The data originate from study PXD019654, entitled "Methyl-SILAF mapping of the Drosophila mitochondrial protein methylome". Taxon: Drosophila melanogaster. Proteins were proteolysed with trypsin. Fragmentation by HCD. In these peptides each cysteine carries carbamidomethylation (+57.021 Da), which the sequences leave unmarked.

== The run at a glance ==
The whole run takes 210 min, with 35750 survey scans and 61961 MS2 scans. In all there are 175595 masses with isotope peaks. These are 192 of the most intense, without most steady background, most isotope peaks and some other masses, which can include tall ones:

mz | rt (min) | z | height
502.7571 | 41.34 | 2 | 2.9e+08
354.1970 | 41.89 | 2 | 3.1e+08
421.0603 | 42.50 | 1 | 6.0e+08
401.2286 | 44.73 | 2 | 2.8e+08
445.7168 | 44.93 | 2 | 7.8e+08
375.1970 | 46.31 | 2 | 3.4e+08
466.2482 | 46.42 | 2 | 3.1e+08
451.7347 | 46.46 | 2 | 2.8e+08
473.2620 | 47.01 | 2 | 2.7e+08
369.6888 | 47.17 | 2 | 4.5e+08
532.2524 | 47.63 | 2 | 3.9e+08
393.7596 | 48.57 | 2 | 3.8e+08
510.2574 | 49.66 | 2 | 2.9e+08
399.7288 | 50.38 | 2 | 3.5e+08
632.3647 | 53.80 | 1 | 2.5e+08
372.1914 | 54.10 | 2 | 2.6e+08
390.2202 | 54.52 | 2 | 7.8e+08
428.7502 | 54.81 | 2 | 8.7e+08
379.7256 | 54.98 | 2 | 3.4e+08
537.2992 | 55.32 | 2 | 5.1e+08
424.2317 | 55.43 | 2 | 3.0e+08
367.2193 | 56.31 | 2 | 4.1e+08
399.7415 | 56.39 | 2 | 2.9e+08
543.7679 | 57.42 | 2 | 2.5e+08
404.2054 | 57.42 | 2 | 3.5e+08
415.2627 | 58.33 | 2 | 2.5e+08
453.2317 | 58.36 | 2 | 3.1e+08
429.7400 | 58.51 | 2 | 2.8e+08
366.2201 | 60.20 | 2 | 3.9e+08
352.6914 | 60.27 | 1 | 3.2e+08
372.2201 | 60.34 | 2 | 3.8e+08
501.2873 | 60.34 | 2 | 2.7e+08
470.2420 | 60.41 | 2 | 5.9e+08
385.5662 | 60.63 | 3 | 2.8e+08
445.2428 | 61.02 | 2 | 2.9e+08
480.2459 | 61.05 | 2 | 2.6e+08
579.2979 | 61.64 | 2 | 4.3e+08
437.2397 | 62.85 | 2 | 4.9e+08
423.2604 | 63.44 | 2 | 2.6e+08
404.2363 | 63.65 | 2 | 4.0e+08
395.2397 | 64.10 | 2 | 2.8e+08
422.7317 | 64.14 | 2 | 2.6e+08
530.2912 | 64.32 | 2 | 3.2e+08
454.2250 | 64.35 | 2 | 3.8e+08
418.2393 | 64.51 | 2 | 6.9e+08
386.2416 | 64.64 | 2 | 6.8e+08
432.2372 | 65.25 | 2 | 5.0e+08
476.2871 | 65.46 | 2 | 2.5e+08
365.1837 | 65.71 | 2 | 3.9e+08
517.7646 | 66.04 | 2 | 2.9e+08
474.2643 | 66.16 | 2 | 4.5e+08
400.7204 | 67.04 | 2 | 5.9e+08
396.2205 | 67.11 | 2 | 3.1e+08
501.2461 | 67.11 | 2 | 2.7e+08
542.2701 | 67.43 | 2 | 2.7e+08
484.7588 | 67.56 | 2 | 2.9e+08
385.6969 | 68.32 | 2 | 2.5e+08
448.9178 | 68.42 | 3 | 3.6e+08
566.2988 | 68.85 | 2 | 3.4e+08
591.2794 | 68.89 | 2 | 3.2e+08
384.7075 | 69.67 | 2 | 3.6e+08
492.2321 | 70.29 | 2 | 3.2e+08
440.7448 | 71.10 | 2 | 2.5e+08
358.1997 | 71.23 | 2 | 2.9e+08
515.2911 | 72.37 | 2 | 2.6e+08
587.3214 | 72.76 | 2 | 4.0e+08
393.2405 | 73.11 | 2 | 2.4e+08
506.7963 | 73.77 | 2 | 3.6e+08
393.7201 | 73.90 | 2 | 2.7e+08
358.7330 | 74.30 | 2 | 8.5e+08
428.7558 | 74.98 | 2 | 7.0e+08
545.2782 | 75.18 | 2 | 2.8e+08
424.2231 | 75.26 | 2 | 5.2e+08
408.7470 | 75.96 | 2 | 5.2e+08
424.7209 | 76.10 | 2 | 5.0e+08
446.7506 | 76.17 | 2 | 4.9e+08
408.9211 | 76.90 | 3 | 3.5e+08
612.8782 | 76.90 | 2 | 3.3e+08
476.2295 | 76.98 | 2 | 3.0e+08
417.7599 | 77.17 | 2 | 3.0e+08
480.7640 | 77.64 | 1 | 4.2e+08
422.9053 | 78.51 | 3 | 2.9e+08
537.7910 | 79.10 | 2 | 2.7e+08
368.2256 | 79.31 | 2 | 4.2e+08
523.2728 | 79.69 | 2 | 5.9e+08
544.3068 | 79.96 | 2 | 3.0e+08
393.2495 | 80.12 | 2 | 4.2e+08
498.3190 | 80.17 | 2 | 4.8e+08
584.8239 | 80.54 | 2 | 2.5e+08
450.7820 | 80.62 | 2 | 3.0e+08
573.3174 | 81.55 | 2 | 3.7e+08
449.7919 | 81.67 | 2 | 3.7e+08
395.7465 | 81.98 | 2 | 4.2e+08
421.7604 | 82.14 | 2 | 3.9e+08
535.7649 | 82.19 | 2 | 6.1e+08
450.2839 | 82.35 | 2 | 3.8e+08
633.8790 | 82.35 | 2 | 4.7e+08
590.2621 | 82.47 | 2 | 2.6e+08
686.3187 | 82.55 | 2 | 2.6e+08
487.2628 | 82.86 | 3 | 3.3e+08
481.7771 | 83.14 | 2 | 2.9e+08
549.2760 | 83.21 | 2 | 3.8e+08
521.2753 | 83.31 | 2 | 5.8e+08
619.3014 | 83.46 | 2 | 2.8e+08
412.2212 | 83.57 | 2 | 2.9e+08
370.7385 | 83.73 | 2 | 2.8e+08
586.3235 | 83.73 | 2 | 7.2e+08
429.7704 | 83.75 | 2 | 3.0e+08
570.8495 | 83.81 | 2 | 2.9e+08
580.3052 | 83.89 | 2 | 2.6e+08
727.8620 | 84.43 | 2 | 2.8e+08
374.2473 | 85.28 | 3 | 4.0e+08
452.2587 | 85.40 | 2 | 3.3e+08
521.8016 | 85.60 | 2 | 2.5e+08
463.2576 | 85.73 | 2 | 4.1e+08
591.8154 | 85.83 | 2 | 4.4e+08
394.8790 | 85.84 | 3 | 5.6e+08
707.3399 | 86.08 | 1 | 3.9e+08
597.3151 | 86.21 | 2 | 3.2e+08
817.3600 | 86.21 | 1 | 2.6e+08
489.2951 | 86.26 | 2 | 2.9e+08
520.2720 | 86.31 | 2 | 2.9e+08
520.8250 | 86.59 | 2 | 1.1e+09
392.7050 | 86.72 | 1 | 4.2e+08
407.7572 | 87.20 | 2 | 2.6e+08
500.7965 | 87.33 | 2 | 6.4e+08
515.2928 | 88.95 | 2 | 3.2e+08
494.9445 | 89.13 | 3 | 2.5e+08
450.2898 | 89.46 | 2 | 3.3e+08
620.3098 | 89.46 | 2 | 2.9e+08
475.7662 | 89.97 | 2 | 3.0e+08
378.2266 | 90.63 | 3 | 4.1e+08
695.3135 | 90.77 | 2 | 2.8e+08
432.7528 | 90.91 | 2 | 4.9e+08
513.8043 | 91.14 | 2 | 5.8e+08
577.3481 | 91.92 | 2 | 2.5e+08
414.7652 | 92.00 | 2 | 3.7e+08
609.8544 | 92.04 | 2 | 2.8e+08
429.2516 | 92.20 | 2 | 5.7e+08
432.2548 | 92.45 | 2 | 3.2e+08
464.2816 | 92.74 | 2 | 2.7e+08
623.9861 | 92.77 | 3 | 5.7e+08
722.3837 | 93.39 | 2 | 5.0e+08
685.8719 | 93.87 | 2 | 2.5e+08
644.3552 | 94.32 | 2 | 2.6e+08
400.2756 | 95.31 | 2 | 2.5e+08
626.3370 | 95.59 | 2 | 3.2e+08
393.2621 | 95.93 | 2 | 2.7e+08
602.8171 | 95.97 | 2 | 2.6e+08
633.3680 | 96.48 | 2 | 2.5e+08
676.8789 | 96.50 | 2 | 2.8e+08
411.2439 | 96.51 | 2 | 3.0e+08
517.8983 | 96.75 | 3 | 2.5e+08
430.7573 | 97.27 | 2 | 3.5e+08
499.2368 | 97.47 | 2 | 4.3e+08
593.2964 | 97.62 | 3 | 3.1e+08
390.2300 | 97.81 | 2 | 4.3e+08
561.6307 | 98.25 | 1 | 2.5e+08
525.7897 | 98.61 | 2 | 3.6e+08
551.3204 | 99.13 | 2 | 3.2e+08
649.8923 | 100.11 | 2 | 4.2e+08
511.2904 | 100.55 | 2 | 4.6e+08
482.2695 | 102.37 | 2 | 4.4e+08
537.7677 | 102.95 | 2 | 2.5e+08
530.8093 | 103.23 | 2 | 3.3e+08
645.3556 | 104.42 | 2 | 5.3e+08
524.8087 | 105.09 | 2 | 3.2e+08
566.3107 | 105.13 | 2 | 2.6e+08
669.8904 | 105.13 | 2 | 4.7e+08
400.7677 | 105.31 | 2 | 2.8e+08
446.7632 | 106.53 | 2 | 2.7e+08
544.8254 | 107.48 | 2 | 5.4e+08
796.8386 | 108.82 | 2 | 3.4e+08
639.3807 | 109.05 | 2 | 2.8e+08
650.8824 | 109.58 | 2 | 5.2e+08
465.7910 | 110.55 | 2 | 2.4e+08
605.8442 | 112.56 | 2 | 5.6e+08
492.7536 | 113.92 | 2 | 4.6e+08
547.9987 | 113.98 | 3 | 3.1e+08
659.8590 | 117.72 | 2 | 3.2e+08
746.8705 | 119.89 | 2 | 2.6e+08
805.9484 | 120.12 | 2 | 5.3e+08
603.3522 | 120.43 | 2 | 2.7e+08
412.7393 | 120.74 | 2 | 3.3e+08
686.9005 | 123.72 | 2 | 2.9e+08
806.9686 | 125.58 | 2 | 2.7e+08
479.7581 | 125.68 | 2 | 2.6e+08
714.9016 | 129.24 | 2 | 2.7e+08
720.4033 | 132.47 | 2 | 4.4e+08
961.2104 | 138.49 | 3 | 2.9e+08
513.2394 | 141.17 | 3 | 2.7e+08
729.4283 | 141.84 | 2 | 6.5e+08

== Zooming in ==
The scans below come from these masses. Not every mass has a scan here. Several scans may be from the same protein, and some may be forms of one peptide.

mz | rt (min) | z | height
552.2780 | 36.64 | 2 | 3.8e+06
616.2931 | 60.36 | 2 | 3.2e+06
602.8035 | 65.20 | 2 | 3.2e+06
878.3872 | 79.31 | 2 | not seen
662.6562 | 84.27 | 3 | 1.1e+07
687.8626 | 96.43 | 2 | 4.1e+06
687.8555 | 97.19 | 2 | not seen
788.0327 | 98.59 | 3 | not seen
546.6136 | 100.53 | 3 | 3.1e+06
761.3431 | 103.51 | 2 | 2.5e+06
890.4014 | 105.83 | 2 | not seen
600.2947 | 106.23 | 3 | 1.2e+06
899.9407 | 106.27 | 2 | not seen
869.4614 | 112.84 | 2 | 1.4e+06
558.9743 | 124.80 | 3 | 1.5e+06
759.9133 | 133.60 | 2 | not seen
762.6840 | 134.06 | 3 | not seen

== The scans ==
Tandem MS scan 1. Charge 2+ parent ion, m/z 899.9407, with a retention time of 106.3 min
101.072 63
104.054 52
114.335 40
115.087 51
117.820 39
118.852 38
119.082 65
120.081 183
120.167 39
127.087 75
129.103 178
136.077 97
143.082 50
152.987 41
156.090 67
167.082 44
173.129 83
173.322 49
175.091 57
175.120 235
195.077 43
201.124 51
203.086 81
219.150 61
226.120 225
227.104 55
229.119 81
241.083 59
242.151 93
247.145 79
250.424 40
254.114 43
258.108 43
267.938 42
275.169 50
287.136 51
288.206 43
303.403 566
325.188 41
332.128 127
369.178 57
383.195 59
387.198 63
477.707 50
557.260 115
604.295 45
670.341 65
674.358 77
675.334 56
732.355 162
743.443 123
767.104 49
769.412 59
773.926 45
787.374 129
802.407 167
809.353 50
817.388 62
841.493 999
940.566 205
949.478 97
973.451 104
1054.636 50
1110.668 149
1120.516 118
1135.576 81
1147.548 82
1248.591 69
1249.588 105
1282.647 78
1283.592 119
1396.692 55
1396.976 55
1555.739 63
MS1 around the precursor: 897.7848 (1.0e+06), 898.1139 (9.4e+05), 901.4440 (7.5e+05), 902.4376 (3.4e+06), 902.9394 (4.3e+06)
Top hit: DKGTLYFWASNQPDR at M+1
Match probability: 0.98
From: IP07052p (CG15653, Q4V5K3)
Ion assignments: imm Q (101.072); imm F (120.081); imm Y (136.077); y1 (175.120); b2-H2O (226.120); b2-NH3 (227.104); y3 (387.198); y7 (787.374); y8 (973.451); y9 (1120.516); b11 (1283.592); y11 (1396.692)

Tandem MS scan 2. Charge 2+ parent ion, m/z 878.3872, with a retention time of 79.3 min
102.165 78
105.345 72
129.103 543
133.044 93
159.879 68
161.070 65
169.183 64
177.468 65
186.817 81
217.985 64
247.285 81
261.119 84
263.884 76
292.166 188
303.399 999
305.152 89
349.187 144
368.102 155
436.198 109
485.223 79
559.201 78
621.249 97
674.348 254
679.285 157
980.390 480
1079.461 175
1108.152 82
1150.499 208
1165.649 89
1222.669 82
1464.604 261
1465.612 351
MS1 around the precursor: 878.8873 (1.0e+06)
Top hit: YKGPCAVWDNETCR
Match probability: 0.99
From: Drosomycin (Drs, P41964)
Ion assignments: imm C(cam) (133.044); b2 (292.166); b3 (349.187); y3 (436.198); y5 (679.285); y7 (980.390); y8 (1079.461); y9 (1150.499); y12 (1464.604); y12 isotope (1465.612)

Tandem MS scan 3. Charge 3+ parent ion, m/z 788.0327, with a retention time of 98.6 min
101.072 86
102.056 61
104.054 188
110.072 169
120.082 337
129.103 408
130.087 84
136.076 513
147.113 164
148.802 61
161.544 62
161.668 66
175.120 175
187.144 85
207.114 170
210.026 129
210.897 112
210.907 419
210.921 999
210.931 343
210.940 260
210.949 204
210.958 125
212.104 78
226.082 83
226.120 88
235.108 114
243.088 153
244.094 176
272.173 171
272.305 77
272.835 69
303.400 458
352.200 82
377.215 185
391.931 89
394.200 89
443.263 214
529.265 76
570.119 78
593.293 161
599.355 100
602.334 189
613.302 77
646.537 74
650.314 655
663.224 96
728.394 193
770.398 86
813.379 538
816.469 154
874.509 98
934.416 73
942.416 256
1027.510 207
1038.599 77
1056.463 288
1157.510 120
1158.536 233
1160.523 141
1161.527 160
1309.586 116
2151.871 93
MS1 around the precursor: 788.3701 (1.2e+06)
Top hit: SKLNGVEPSDMFNEYGTDTTR at M+1
Match probability: 0.99
From: leucine--tRNA ligase (LeuRS-m, Q9VZ82)
Ion assignments: imm E (102.056); imm M (104.054); imm F (120.082); imm Y (136.076); y1 (175.120); y3 (377.215); b4 (443.263); y5 (593.293); b6 (599.355); y6 (650.314); b7 (728.394); y7 (813.379); y8 (942.416); b10 (1027.510); y9 (1056.463); b11 (1158.536)

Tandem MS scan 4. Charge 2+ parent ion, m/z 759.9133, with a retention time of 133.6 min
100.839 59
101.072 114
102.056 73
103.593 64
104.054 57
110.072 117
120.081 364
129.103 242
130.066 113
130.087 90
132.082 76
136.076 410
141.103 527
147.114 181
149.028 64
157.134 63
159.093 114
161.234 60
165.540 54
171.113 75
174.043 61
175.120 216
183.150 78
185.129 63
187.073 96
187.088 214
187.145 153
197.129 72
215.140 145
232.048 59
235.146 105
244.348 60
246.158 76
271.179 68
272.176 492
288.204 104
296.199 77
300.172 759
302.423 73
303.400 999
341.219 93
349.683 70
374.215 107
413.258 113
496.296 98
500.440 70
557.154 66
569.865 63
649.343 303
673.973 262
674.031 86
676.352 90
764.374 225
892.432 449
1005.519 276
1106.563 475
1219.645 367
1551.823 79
Top hit: LWLTLQDFQQAR
Match probability: 0.99
From: leucine--tRNA ligase (LeuRS-m, Q9VZ82)
Ion assignments: imm Q (101.072); imm F (120.081); imm W (159.093); y1 (175.120); internal-LT-CO (187.145); internal-LT-H2O (197.129); internal-LT (215.140); y2 (246.158); a2 (272.176); b2 (300.172); y3 (374.215); b3 (413.258); b4-H2O (496.296); y5 (649.343); y6 (764.374); y7 (892.432); y8 (1005.519); y9 (1106.563); y10 (1219.645)

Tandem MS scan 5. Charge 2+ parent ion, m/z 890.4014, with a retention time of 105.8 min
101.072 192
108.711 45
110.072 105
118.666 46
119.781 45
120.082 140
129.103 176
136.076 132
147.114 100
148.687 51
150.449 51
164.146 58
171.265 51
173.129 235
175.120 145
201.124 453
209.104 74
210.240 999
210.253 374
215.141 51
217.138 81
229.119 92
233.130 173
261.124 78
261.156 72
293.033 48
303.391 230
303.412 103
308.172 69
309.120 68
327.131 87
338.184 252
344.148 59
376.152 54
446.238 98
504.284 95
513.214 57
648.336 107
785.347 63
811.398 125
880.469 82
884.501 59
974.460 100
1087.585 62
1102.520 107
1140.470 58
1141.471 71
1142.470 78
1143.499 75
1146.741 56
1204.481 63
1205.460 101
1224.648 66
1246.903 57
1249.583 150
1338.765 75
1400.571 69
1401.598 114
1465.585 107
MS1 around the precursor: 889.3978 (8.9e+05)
Top hit: ESQWFQYYTTGQNK
Match probability: 0.90
From: Palmitoyl-protein thioesterase 1 (Ppt1, Q9W3C7)
Ion assignments: imm Q (101.072); imm F (120.082); y1-H2O (129.103); imm Y (136.076); y1 (147.114); y2 (261.156); b3-H2O (327.131); y4 (446.238); b4-H2O (513.214); y6 (648.336); y7 (811.398); y8 (974.460); y9 (1102.520); y10 (1249.583)

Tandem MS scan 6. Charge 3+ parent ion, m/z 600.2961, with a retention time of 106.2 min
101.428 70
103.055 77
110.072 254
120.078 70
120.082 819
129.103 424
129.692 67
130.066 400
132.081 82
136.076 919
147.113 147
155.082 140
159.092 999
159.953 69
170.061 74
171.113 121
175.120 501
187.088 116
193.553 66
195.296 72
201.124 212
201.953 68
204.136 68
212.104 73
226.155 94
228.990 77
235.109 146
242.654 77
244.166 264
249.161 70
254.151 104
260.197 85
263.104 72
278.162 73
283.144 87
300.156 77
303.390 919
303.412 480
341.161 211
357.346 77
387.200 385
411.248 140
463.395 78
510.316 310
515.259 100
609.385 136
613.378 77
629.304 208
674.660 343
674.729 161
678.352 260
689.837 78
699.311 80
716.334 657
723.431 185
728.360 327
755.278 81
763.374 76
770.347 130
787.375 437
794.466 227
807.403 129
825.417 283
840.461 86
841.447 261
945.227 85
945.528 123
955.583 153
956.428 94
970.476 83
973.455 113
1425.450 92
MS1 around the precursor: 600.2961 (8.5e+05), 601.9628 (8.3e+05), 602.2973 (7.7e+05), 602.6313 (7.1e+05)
Top hit: DKGTLYFWASNQPDR at M+1
Match probability: 0.99
From: IP07052p (CG15653, Q4V5K3)
Ion assignments: imm F (120.082); imm Y (136.076); imm W (159.092); y1 (175.120); b3-H2O (283.144); y3 (387.200); y4 (515.259); y5 (629.304); b6 (678.352); y11-H2O²⁺ (689.837); y6-NH3 (699.311); y6 (716.334); y7-NH3 (770.347); y7 (787.375); b7-H2O (807.403); b7 (825.417); y8-NH3 (956.428); y8 (973.455)

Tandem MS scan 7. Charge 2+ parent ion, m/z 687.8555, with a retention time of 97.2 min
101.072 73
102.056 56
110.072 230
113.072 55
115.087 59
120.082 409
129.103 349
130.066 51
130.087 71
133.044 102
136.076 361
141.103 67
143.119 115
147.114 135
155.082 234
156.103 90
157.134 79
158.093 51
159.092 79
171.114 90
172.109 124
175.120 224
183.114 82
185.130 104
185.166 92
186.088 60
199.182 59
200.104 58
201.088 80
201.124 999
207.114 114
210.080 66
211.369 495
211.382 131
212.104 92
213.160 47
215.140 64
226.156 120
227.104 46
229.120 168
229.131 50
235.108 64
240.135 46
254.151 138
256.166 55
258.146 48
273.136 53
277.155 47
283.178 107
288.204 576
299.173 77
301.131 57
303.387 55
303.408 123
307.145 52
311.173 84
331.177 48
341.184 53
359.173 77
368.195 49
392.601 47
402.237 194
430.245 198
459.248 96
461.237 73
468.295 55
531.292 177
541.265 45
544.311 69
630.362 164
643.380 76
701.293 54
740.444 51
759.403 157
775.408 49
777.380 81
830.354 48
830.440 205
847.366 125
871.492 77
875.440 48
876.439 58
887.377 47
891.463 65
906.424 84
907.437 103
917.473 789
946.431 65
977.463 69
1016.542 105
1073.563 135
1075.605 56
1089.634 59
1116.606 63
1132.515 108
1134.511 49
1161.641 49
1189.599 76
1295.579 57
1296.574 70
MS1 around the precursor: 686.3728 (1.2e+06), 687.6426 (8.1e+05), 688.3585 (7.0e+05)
Top hit: FGPGVSAEVGADLR
Match probability: 0.99
From: Probable hydroxyacid-oxoacid transhydrogenase, mitochondrial (T3dh, Q9W265)
Ion assignments: imm E (102.056); imm F (120.082); y1-NH3 (158.093); y1 (175.120); internal-GPG (212.104); internal-VSA-H2O (240.135); internal-PGV (254.151); internal-VSA (258.146); y2 (288.204); internal-GPGV (311.173); a4 (331.177); internal-PGVS (341.184); b4 (359.173); y5 (531.292); internal-PGVSAE (541.265); y6 (630.362); y7 (759.403); y8 (830.440); y9 (917.473); y10 (1016.542); y11 (1073.563)
Apparently also in the isolation window: DISDPTHYWVCPEGQEK (3+, m/z 687.64): y1 (147.114); b2 (229.120); y4 (461.237); y7 (847.366); y8 (946.431); y9 (1132.515); y10 (1295.579)

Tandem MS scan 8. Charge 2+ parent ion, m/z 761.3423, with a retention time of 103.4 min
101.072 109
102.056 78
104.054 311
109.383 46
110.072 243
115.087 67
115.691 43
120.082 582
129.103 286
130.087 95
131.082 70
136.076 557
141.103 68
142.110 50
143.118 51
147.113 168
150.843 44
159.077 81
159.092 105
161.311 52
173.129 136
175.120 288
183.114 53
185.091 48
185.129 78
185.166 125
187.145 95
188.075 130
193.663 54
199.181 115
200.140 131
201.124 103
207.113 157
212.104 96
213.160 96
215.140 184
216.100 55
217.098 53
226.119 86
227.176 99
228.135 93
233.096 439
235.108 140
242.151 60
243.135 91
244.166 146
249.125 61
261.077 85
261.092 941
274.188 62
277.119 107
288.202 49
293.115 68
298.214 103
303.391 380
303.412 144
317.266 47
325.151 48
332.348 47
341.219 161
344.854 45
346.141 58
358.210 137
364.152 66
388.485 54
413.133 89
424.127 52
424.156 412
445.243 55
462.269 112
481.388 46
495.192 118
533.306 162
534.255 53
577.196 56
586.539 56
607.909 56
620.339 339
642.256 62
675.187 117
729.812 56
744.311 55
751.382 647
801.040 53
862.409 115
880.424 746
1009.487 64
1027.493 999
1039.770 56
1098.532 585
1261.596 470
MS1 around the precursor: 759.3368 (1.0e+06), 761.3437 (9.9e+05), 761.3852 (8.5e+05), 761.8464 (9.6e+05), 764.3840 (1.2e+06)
Top hit: MEYAFEMSASTVR
Match probability: 0.99
From: Probable hydroxyacid-oxoacid transhydrogenase, mitochondrial (T3dh, Q9W265)
Ion assignments: imm E (102.056); imm M (104.054); imm F (120.082); internal-SA-CO (131.082); imm Y (136.076); internal-SA (159.077); internal-TV-CO (173.129); y1 (175.120); internal-TV-H2O (183.114); internal-TV (201.124); internal-YA-CO (207.113); a2 (233.096); internal-YA (235.108); internal-FE-CO (249.125); b2 (261.092); y2 (274.188); internal-FE (277.119); internal-EY (293.115); internal-EYA-H2O (346.141); y3-NH3 (358.210); internal-EYA (364.152); b3 (424.156); y4-NH3 (445.243); y4 (462.269); b4 (495.192); y5 (533.306); y6 (620.339); b5 (642.256); y7 (751.382); y8-H2O (862.409); y8 (880.424); y9-H2O (1009.487); y9 (1027.493); y10 (1098.532); y11 (1261.596)

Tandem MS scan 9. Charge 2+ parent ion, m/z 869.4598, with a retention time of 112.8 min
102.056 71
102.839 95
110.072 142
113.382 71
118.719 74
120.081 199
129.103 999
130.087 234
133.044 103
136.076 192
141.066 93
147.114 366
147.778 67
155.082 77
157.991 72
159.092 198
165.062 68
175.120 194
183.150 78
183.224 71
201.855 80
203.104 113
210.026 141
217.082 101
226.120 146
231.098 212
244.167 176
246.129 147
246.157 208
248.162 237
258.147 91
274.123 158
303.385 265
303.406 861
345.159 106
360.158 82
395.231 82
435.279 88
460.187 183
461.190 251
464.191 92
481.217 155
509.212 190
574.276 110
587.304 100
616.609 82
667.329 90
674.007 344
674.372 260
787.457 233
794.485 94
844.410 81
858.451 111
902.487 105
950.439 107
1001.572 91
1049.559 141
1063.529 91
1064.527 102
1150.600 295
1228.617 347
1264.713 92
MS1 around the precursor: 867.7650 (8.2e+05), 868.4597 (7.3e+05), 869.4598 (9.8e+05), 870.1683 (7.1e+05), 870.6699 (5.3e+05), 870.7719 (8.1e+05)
Top hit: KSEELTFDLPESITK at M+1
Match probability: 0.99
From: IP07052p (CG15653, Q4V5K3)
Ion assignments: imm E (102.056); imm F (120.081); y1-H2O (129.103); y1-NH3 (130.087); y1 (147.114); y2 (248.162); b5 (587.304); y6 (674.372); y7 (787.457); y8 (902.487); b8 (950.439); y9 (1049.559); b9 (1063.529); b9 isotope (1064.527); y10 (1150.600)

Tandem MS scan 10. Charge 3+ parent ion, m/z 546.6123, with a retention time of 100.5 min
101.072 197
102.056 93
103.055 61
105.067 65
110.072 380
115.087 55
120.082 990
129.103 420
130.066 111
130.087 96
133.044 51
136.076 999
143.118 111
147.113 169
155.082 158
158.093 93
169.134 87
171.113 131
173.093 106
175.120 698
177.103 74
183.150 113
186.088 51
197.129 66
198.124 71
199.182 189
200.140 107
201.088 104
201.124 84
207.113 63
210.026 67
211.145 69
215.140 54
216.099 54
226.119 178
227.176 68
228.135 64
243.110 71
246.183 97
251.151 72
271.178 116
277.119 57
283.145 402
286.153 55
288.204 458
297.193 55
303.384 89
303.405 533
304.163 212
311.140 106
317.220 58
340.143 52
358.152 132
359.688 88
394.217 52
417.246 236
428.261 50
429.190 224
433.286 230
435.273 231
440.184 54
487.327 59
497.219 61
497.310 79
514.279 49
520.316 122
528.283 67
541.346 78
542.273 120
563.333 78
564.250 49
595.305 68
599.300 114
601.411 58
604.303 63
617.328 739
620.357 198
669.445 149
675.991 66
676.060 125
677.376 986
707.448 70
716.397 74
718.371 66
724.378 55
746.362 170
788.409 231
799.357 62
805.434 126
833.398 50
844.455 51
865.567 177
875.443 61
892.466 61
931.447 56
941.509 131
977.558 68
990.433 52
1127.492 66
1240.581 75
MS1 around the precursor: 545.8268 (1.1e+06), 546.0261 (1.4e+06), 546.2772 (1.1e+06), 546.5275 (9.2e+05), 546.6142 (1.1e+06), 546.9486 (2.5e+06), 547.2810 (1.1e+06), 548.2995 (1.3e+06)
Top hit: GYHAIGFSQGGQFLR
Match probability: 0.99
From: Palmitoyl-protein thioesterase 1 (Ppt1, Q9W3C7)
Ion assignments: imm Q (101.072); imm H (110.072); imm F (120.082); imm Y (136.076); internal-IG-CO (143.118); y1-NH3 (158.093); internal-IG (171.113); y1 (175.120); internal-QG (186.088); internal-SQ (216.099); internal-QGG (243.110); y2-NH3 (271.178); y2 (288.204); b3-H2O (340.143); b3 (358.152); b4 (429.190); y3 (435.273); a5 (514.279); b5 (542.273); y4 (563.333); b6 (599.300); y5 (620.357); y6 (677.376); a7 (718.371); b7 (746.362); y7-NH3 (788.409); y7 (805.434); b8 (833.398); y8-NH3 (875.443); y8 (892.466)

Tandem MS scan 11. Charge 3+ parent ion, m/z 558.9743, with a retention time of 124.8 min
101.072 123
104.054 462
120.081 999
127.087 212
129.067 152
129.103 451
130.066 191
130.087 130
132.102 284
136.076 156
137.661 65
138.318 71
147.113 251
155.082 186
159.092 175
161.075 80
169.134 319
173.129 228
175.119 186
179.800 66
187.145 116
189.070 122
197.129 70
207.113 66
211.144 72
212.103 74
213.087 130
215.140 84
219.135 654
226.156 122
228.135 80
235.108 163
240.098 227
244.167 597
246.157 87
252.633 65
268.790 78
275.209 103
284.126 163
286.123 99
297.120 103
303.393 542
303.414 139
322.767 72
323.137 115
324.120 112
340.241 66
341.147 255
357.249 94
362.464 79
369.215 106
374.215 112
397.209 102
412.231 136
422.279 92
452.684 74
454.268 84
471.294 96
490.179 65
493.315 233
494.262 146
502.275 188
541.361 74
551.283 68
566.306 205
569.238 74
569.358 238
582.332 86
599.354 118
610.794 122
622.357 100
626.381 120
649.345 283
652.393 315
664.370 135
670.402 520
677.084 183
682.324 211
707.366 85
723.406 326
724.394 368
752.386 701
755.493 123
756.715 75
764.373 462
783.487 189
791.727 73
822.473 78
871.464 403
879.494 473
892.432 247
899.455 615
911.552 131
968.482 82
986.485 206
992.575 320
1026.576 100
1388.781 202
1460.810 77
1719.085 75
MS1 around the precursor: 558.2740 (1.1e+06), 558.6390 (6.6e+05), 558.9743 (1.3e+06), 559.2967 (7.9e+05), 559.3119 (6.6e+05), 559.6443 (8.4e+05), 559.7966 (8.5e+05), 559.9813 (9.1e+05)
Compared with scan 4, this peptide measures about 156.09 Da heavier. Shared peaks include scan 4's y1, y2, y3, y5, y6 and y7. Shifted by that mass: that scan's b3 to 569.358 (b4 here).
Top hit: RLWLTLQDFQQAR
Match probability: 0.99
From: leucine--tRNA ligase (LeuRS-m, Q9VZ82)
Ion assignments: imm Q (101.072); imm F (120.081); b2-NH3²⁺ (127.087); imm W (159.092); y1 (175.119); y2 (246.157); y3 (374.215); y4 (502.275); a4 (541.361); b4 (569.358); y5 (649.345); b5-H2O (652.393); b5 (670.402); a6 (755.493); y6 (764.373); b6 (783.487); y7 (892.432); b7 (911.552); b8 (1026.576)
Apparently also in the isolation window: MGPPDAILGVTEAFKK (3+, m/z 558.64): y1 (147.113); b2 (189.070); y2 (275.209); b3 (286.123); y3 (422.279); y4 (493.315); b6 (569.238); y5 (622.357); b7 (682.324); y6 (723.406); y7 (822.473); y8 (879.494); y9 (992.575); y13 (1388.781)

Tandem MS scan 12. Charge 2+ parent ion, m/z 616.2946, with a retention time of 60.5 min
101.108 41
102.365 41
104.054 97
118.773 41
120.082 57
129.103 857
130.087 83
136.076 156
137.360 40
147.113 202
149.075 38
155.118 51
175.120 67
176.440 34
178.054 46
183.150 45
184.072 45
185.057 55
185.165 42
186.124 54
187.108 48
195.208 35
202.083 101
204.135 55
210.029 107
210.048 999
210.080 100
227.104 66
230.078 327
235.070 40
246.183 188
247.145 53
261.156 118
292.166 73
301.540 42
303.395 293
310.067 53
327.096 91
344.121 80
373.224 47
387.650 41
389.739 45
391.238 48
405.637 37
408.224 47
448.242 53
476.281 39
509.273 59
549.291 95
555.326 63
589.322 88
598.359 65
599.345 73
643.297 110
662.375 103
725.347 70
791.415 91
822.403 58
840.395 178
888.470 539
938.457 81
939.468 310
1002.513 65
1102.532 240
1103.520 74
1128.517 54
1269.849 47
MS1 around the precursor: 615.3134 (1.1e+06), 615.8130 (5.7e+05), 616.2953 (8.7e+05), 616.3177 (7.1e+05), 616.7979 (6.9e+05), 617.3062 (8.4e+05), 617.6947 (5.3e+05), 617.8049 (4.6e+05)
Top hit: NDNPELTSDVK
Match probability: 0.99
From: leucine--tRNA ligase (LeuRS-m, Q9VZ82)
Ion assignments: imm K (101.108); y1-H2O (129.103); y1-NH3 (130.087); y1 (147.113); a2 (202.083); b2 (230.078); y2 (246.183); b3-NH3 (327.096); b3 (344.121); y4 (448.242); y5 (549.291); internal-PELTSD (643.297); y6 (662.375); y7 (791.415); y8 (888.470); y9 (1002.513)

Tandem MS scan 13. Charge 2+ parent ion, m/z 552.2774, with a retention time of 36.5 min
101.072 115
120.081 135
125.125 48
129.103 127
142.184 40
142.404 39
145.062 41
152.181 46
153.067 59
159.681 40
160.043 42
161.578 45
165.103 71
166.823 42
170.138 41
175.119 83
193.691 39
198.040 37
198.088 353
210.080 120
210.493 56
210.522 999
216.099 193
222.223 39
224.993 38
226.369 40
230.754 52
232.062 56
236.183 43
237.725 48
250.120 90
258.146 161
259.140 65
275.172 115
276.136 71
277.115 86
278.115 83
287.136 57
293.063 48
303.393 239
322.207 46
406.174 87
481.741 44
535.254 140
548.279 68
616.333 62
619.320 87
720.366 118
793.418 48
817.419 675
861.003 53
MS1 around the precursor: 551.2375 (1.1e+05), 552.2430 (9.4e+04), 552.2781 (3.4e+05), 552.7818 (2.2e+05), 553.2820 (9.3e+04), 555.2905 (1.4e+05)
Top hit: GSAAPTASQTGR
Match probability: 0.99
From: Probable hydroxyacid-oxoacid transhydrogenase, mitochondrial (T3dh, Q9W265)
Ion assignments: imm Q (101.072); b2 (145.062); y1 (175.119); b3-H2O (198.088); b3 (216.099); a4 (259.140); b4 (287.136); y5 (548.279); y6 (619.320); y7 (720.366); y8 (817.419)

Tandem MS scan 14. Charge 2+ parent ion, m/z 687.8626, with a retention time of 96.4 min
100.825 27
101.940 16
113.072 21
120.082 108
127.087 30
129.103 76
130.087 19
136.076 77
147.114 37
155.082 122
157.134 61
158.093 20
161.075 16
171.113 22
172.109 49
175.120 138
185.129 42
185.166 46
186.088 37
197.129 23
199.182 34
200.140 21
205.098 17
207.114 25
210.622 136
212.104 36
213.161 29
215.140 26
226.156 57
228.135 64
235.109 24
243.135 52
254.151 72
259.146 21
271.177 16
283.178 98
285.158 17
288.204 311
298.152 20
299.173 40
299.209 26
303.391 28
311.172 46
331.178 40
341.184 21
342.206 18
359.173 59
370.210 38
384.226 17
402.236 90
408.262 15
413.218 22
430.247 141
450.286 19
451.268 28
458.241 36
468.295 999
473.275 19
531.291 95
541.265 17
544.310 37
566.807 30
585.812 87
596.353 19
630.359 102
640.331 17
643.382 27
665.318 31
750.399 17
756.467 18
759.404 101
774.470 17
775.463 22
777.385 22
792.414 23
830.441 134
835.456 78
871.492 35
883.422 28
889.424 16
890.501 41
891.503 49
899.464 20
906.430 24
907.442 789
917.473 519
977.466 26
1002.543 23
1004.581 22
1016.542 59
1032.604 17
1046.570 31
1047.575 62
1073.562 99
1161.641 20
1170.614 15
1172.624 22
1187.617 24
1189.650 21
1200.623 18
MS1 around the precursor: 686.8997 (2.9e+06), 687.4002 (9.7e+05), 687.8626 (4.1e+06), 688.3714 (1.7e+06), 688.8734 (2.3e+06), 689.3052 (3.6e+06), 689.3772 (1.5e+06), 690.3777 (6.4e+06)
Same precursor as scan 7. Shared peaks include that scan's y2, y5, y6, y7, y8, y9, y10 and y11.
Top hit: FGPGVSAEVGADLR
Match probability: 0.90
From: Probable hydroxyacid-oxoacid transhydrogenase, mitochondrial (T3dh, Q9W265)
Ion assignments: imm F (120.082); y1-NH3 (158.093); y1 (175.120); b2 (205.098); internal-GPG (212.104); internal-VGA (228.135); internal-PGV (254.151); y2-NH3 (271.177); y2 (288.204); internal-GPGV (311.172); a4 (331.178); internal-PGVS (341.184); b4 (359.173); a5 (430.247); b5 (458.241); y5 (531.291); internal-PGVSAE (541.265); y12²⁺ (585.812); y6 (630.359); y7 (759.404); y8 (830.441); y9-H2O (899.464); y9 (917.473); y10 (1016.542); y11 (1073.562); y12 (1170.614)
Apparently also in the isolation window: GMGGAMDLVAAPGTK (2+, m/z 688.34): y1 (147.114); y4 (402.236); y5 (473.275); y6 (544.310); y7 (643.382); y8 (756.467); y9 (871.492); y13 (1187.617)

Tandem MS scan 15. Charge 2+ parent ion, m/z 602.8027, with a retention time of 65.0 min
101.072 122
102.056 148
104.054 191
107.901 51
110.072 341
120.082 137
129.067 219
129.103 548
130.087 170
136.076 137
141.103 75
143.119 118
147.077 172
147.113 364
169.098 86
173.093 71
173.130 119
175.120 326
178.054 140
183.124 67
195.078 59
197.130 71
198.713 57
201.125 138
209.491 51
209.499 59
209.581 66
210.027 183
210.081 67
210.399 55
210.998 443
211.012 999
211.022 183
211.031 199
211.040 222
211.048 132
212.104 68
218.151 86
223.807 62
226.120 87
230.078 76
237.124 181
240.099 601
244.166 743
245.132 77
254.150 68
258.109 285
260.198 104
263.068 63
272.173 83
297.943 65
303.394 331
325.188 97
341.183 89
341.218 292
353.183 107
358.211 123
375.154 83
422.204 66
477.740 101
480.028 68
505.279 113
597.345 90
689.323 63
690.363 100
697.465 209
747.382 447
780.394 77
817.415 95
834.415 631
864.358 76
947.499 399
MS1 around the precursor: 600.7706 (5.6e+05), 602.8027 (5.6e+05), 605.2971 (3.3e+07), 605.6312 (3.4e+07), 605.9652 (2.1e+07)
Top hit: EQLSGGQFNPK
Match probability: 0.99
From: leucine--tRNA ligase (LeuRS-m, Q9VZ82)
Ion assignments: imm Q (101.072); a1 (102.056); imm F (120.082); y1-H2O (129.103); y1-NH3 (130.087); y1 (147.113); b2-H2O (240.099); y2 (244.166); b2 (258.109); y3-NH3 (341.183); b3-H2O (353.183); y3 (358.211); y4 (505.279); y6 (690.363); y7 (747.382); y8 (834.415); y9 (947.499)

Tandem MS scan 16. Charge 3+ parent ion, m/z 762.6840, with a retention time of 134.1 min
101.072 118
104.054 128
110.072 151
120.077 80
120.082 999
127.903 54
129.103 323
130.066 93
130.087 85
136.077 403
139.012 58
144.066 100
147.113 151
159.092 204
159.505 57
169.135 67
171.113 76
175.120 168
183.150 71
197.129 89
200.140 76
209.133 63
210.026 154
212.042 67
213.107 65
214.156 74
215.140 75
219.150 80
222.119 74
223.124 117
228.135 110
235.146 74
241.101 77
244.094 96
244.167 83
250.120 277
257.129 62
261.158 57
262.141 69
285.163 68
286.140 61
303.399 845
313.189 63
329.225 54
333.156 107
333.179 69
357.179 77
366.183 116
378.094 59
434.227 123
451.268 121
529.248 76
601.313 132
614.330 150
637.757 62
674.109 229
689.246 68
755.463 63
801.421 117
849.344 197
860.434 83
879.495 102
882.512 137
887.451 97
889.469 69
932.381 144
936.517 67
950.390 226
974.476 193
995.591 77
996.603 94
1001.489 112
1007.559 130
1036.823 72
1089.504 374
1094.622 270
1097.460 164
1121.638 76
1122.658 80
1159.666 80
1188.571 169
Top hit: RETDTMDTFVDSSWYYLR at M+1
Match probability: 0.99
From: leucine--tRNA ligase (LeuRS-m, Q9VZ82)
Ion assignments: imm M (104.054); imm F (120.082); imm Y (136.077); imm W (159.092); y1 (175.120); y3 (451.268); y4 (614.330); b7 (849.344); y6 (887.451); b8-H2O (932.381); b8 (950.390); y7 (974.476); y8 (1089.504); b9 (1097.460); y9 (1188.571)

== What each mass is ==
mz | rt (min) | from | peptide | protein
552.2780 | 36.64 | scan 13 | GSAAPTASQTGR | T3dh
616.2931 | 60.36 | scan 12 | NDNPELTSDVK | LeuRS-m
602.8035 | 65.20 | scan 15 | EQLSGGQFNPK | LeuRS-m
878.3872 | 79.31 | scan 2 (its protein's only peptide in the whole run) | YKGPCAVWDNETCR | Drs (rests on one peptide)
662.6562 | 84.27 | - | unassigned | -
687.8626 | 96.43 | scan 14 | FGPGVSAEVGADLR | T3dh
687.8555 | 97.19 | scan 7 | FGPGVSAEVGADLR | T3dh
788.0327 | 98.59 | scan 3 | SKLNGVEPSDMFNEYGTDTTR at M+1 | LeuRS-m
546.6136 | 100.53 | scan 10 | GYHAIGFSQGGQFLR | Ppt1
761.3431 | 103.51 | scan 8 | MEYAFEMSASTVR | T3dh
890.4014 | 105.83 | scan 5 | ESQWFQYYTTGQNK | Ppt1
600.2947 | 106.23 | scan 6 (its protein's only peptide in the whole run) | DKGTLYFWASNQPDR at M+1 | IP07052p (Q4V5K3) (rests on one peptide)
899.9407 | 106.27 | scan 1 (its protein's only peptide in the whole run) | DKGTLYFWASNQPDR at M+1 | IP07052p (Q4V5K3) (rests on one peptide)
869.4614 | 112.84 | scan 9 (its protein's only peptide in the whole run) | KSEELTFDLPESITK at M+1 | IP07052p (Q4V5K3) (rests on one peptide)
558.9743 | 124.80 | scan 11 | RLWLTLQDFQQAR | LeuRS-m
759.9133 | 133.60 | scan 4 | LWLTLQDFQQAR | LeuRS-m
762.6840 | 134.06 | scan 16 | RETDTMDTFVDSSWYYLR at M+1 | LeuRS-m

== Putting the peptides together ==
- Scans 1, 6 and 9: 2 peptides of IP07052p (CG15653, Q4V5K3). These scans cover residues 95-109 and 132-146 of its 170 residues.
- Scans 3, 4, 11, 12, 15 and 16: 6 peptides of leucine--tRNA ligase (LeuRS-m, Q9VZ82). These scans cover residues 29-39, 48-58, 457-474, 589-609 and 638-650 of its 869 residues.
- Scans 5 and 10: 2 peptides of Palmitoyl-protein thioesterase 1 (Ppt1, Q9W3C7). These scans cover residues 116-130 and 248-261 of its 314 residues.
- Scans 7, 8, 13 and 14: 3 peptides of Probable hydroxyacid-oxoacid transhydrogenase, mitochondrial (T3dh, Q9W265). These scans cover residues 28-66 of its 464 residues.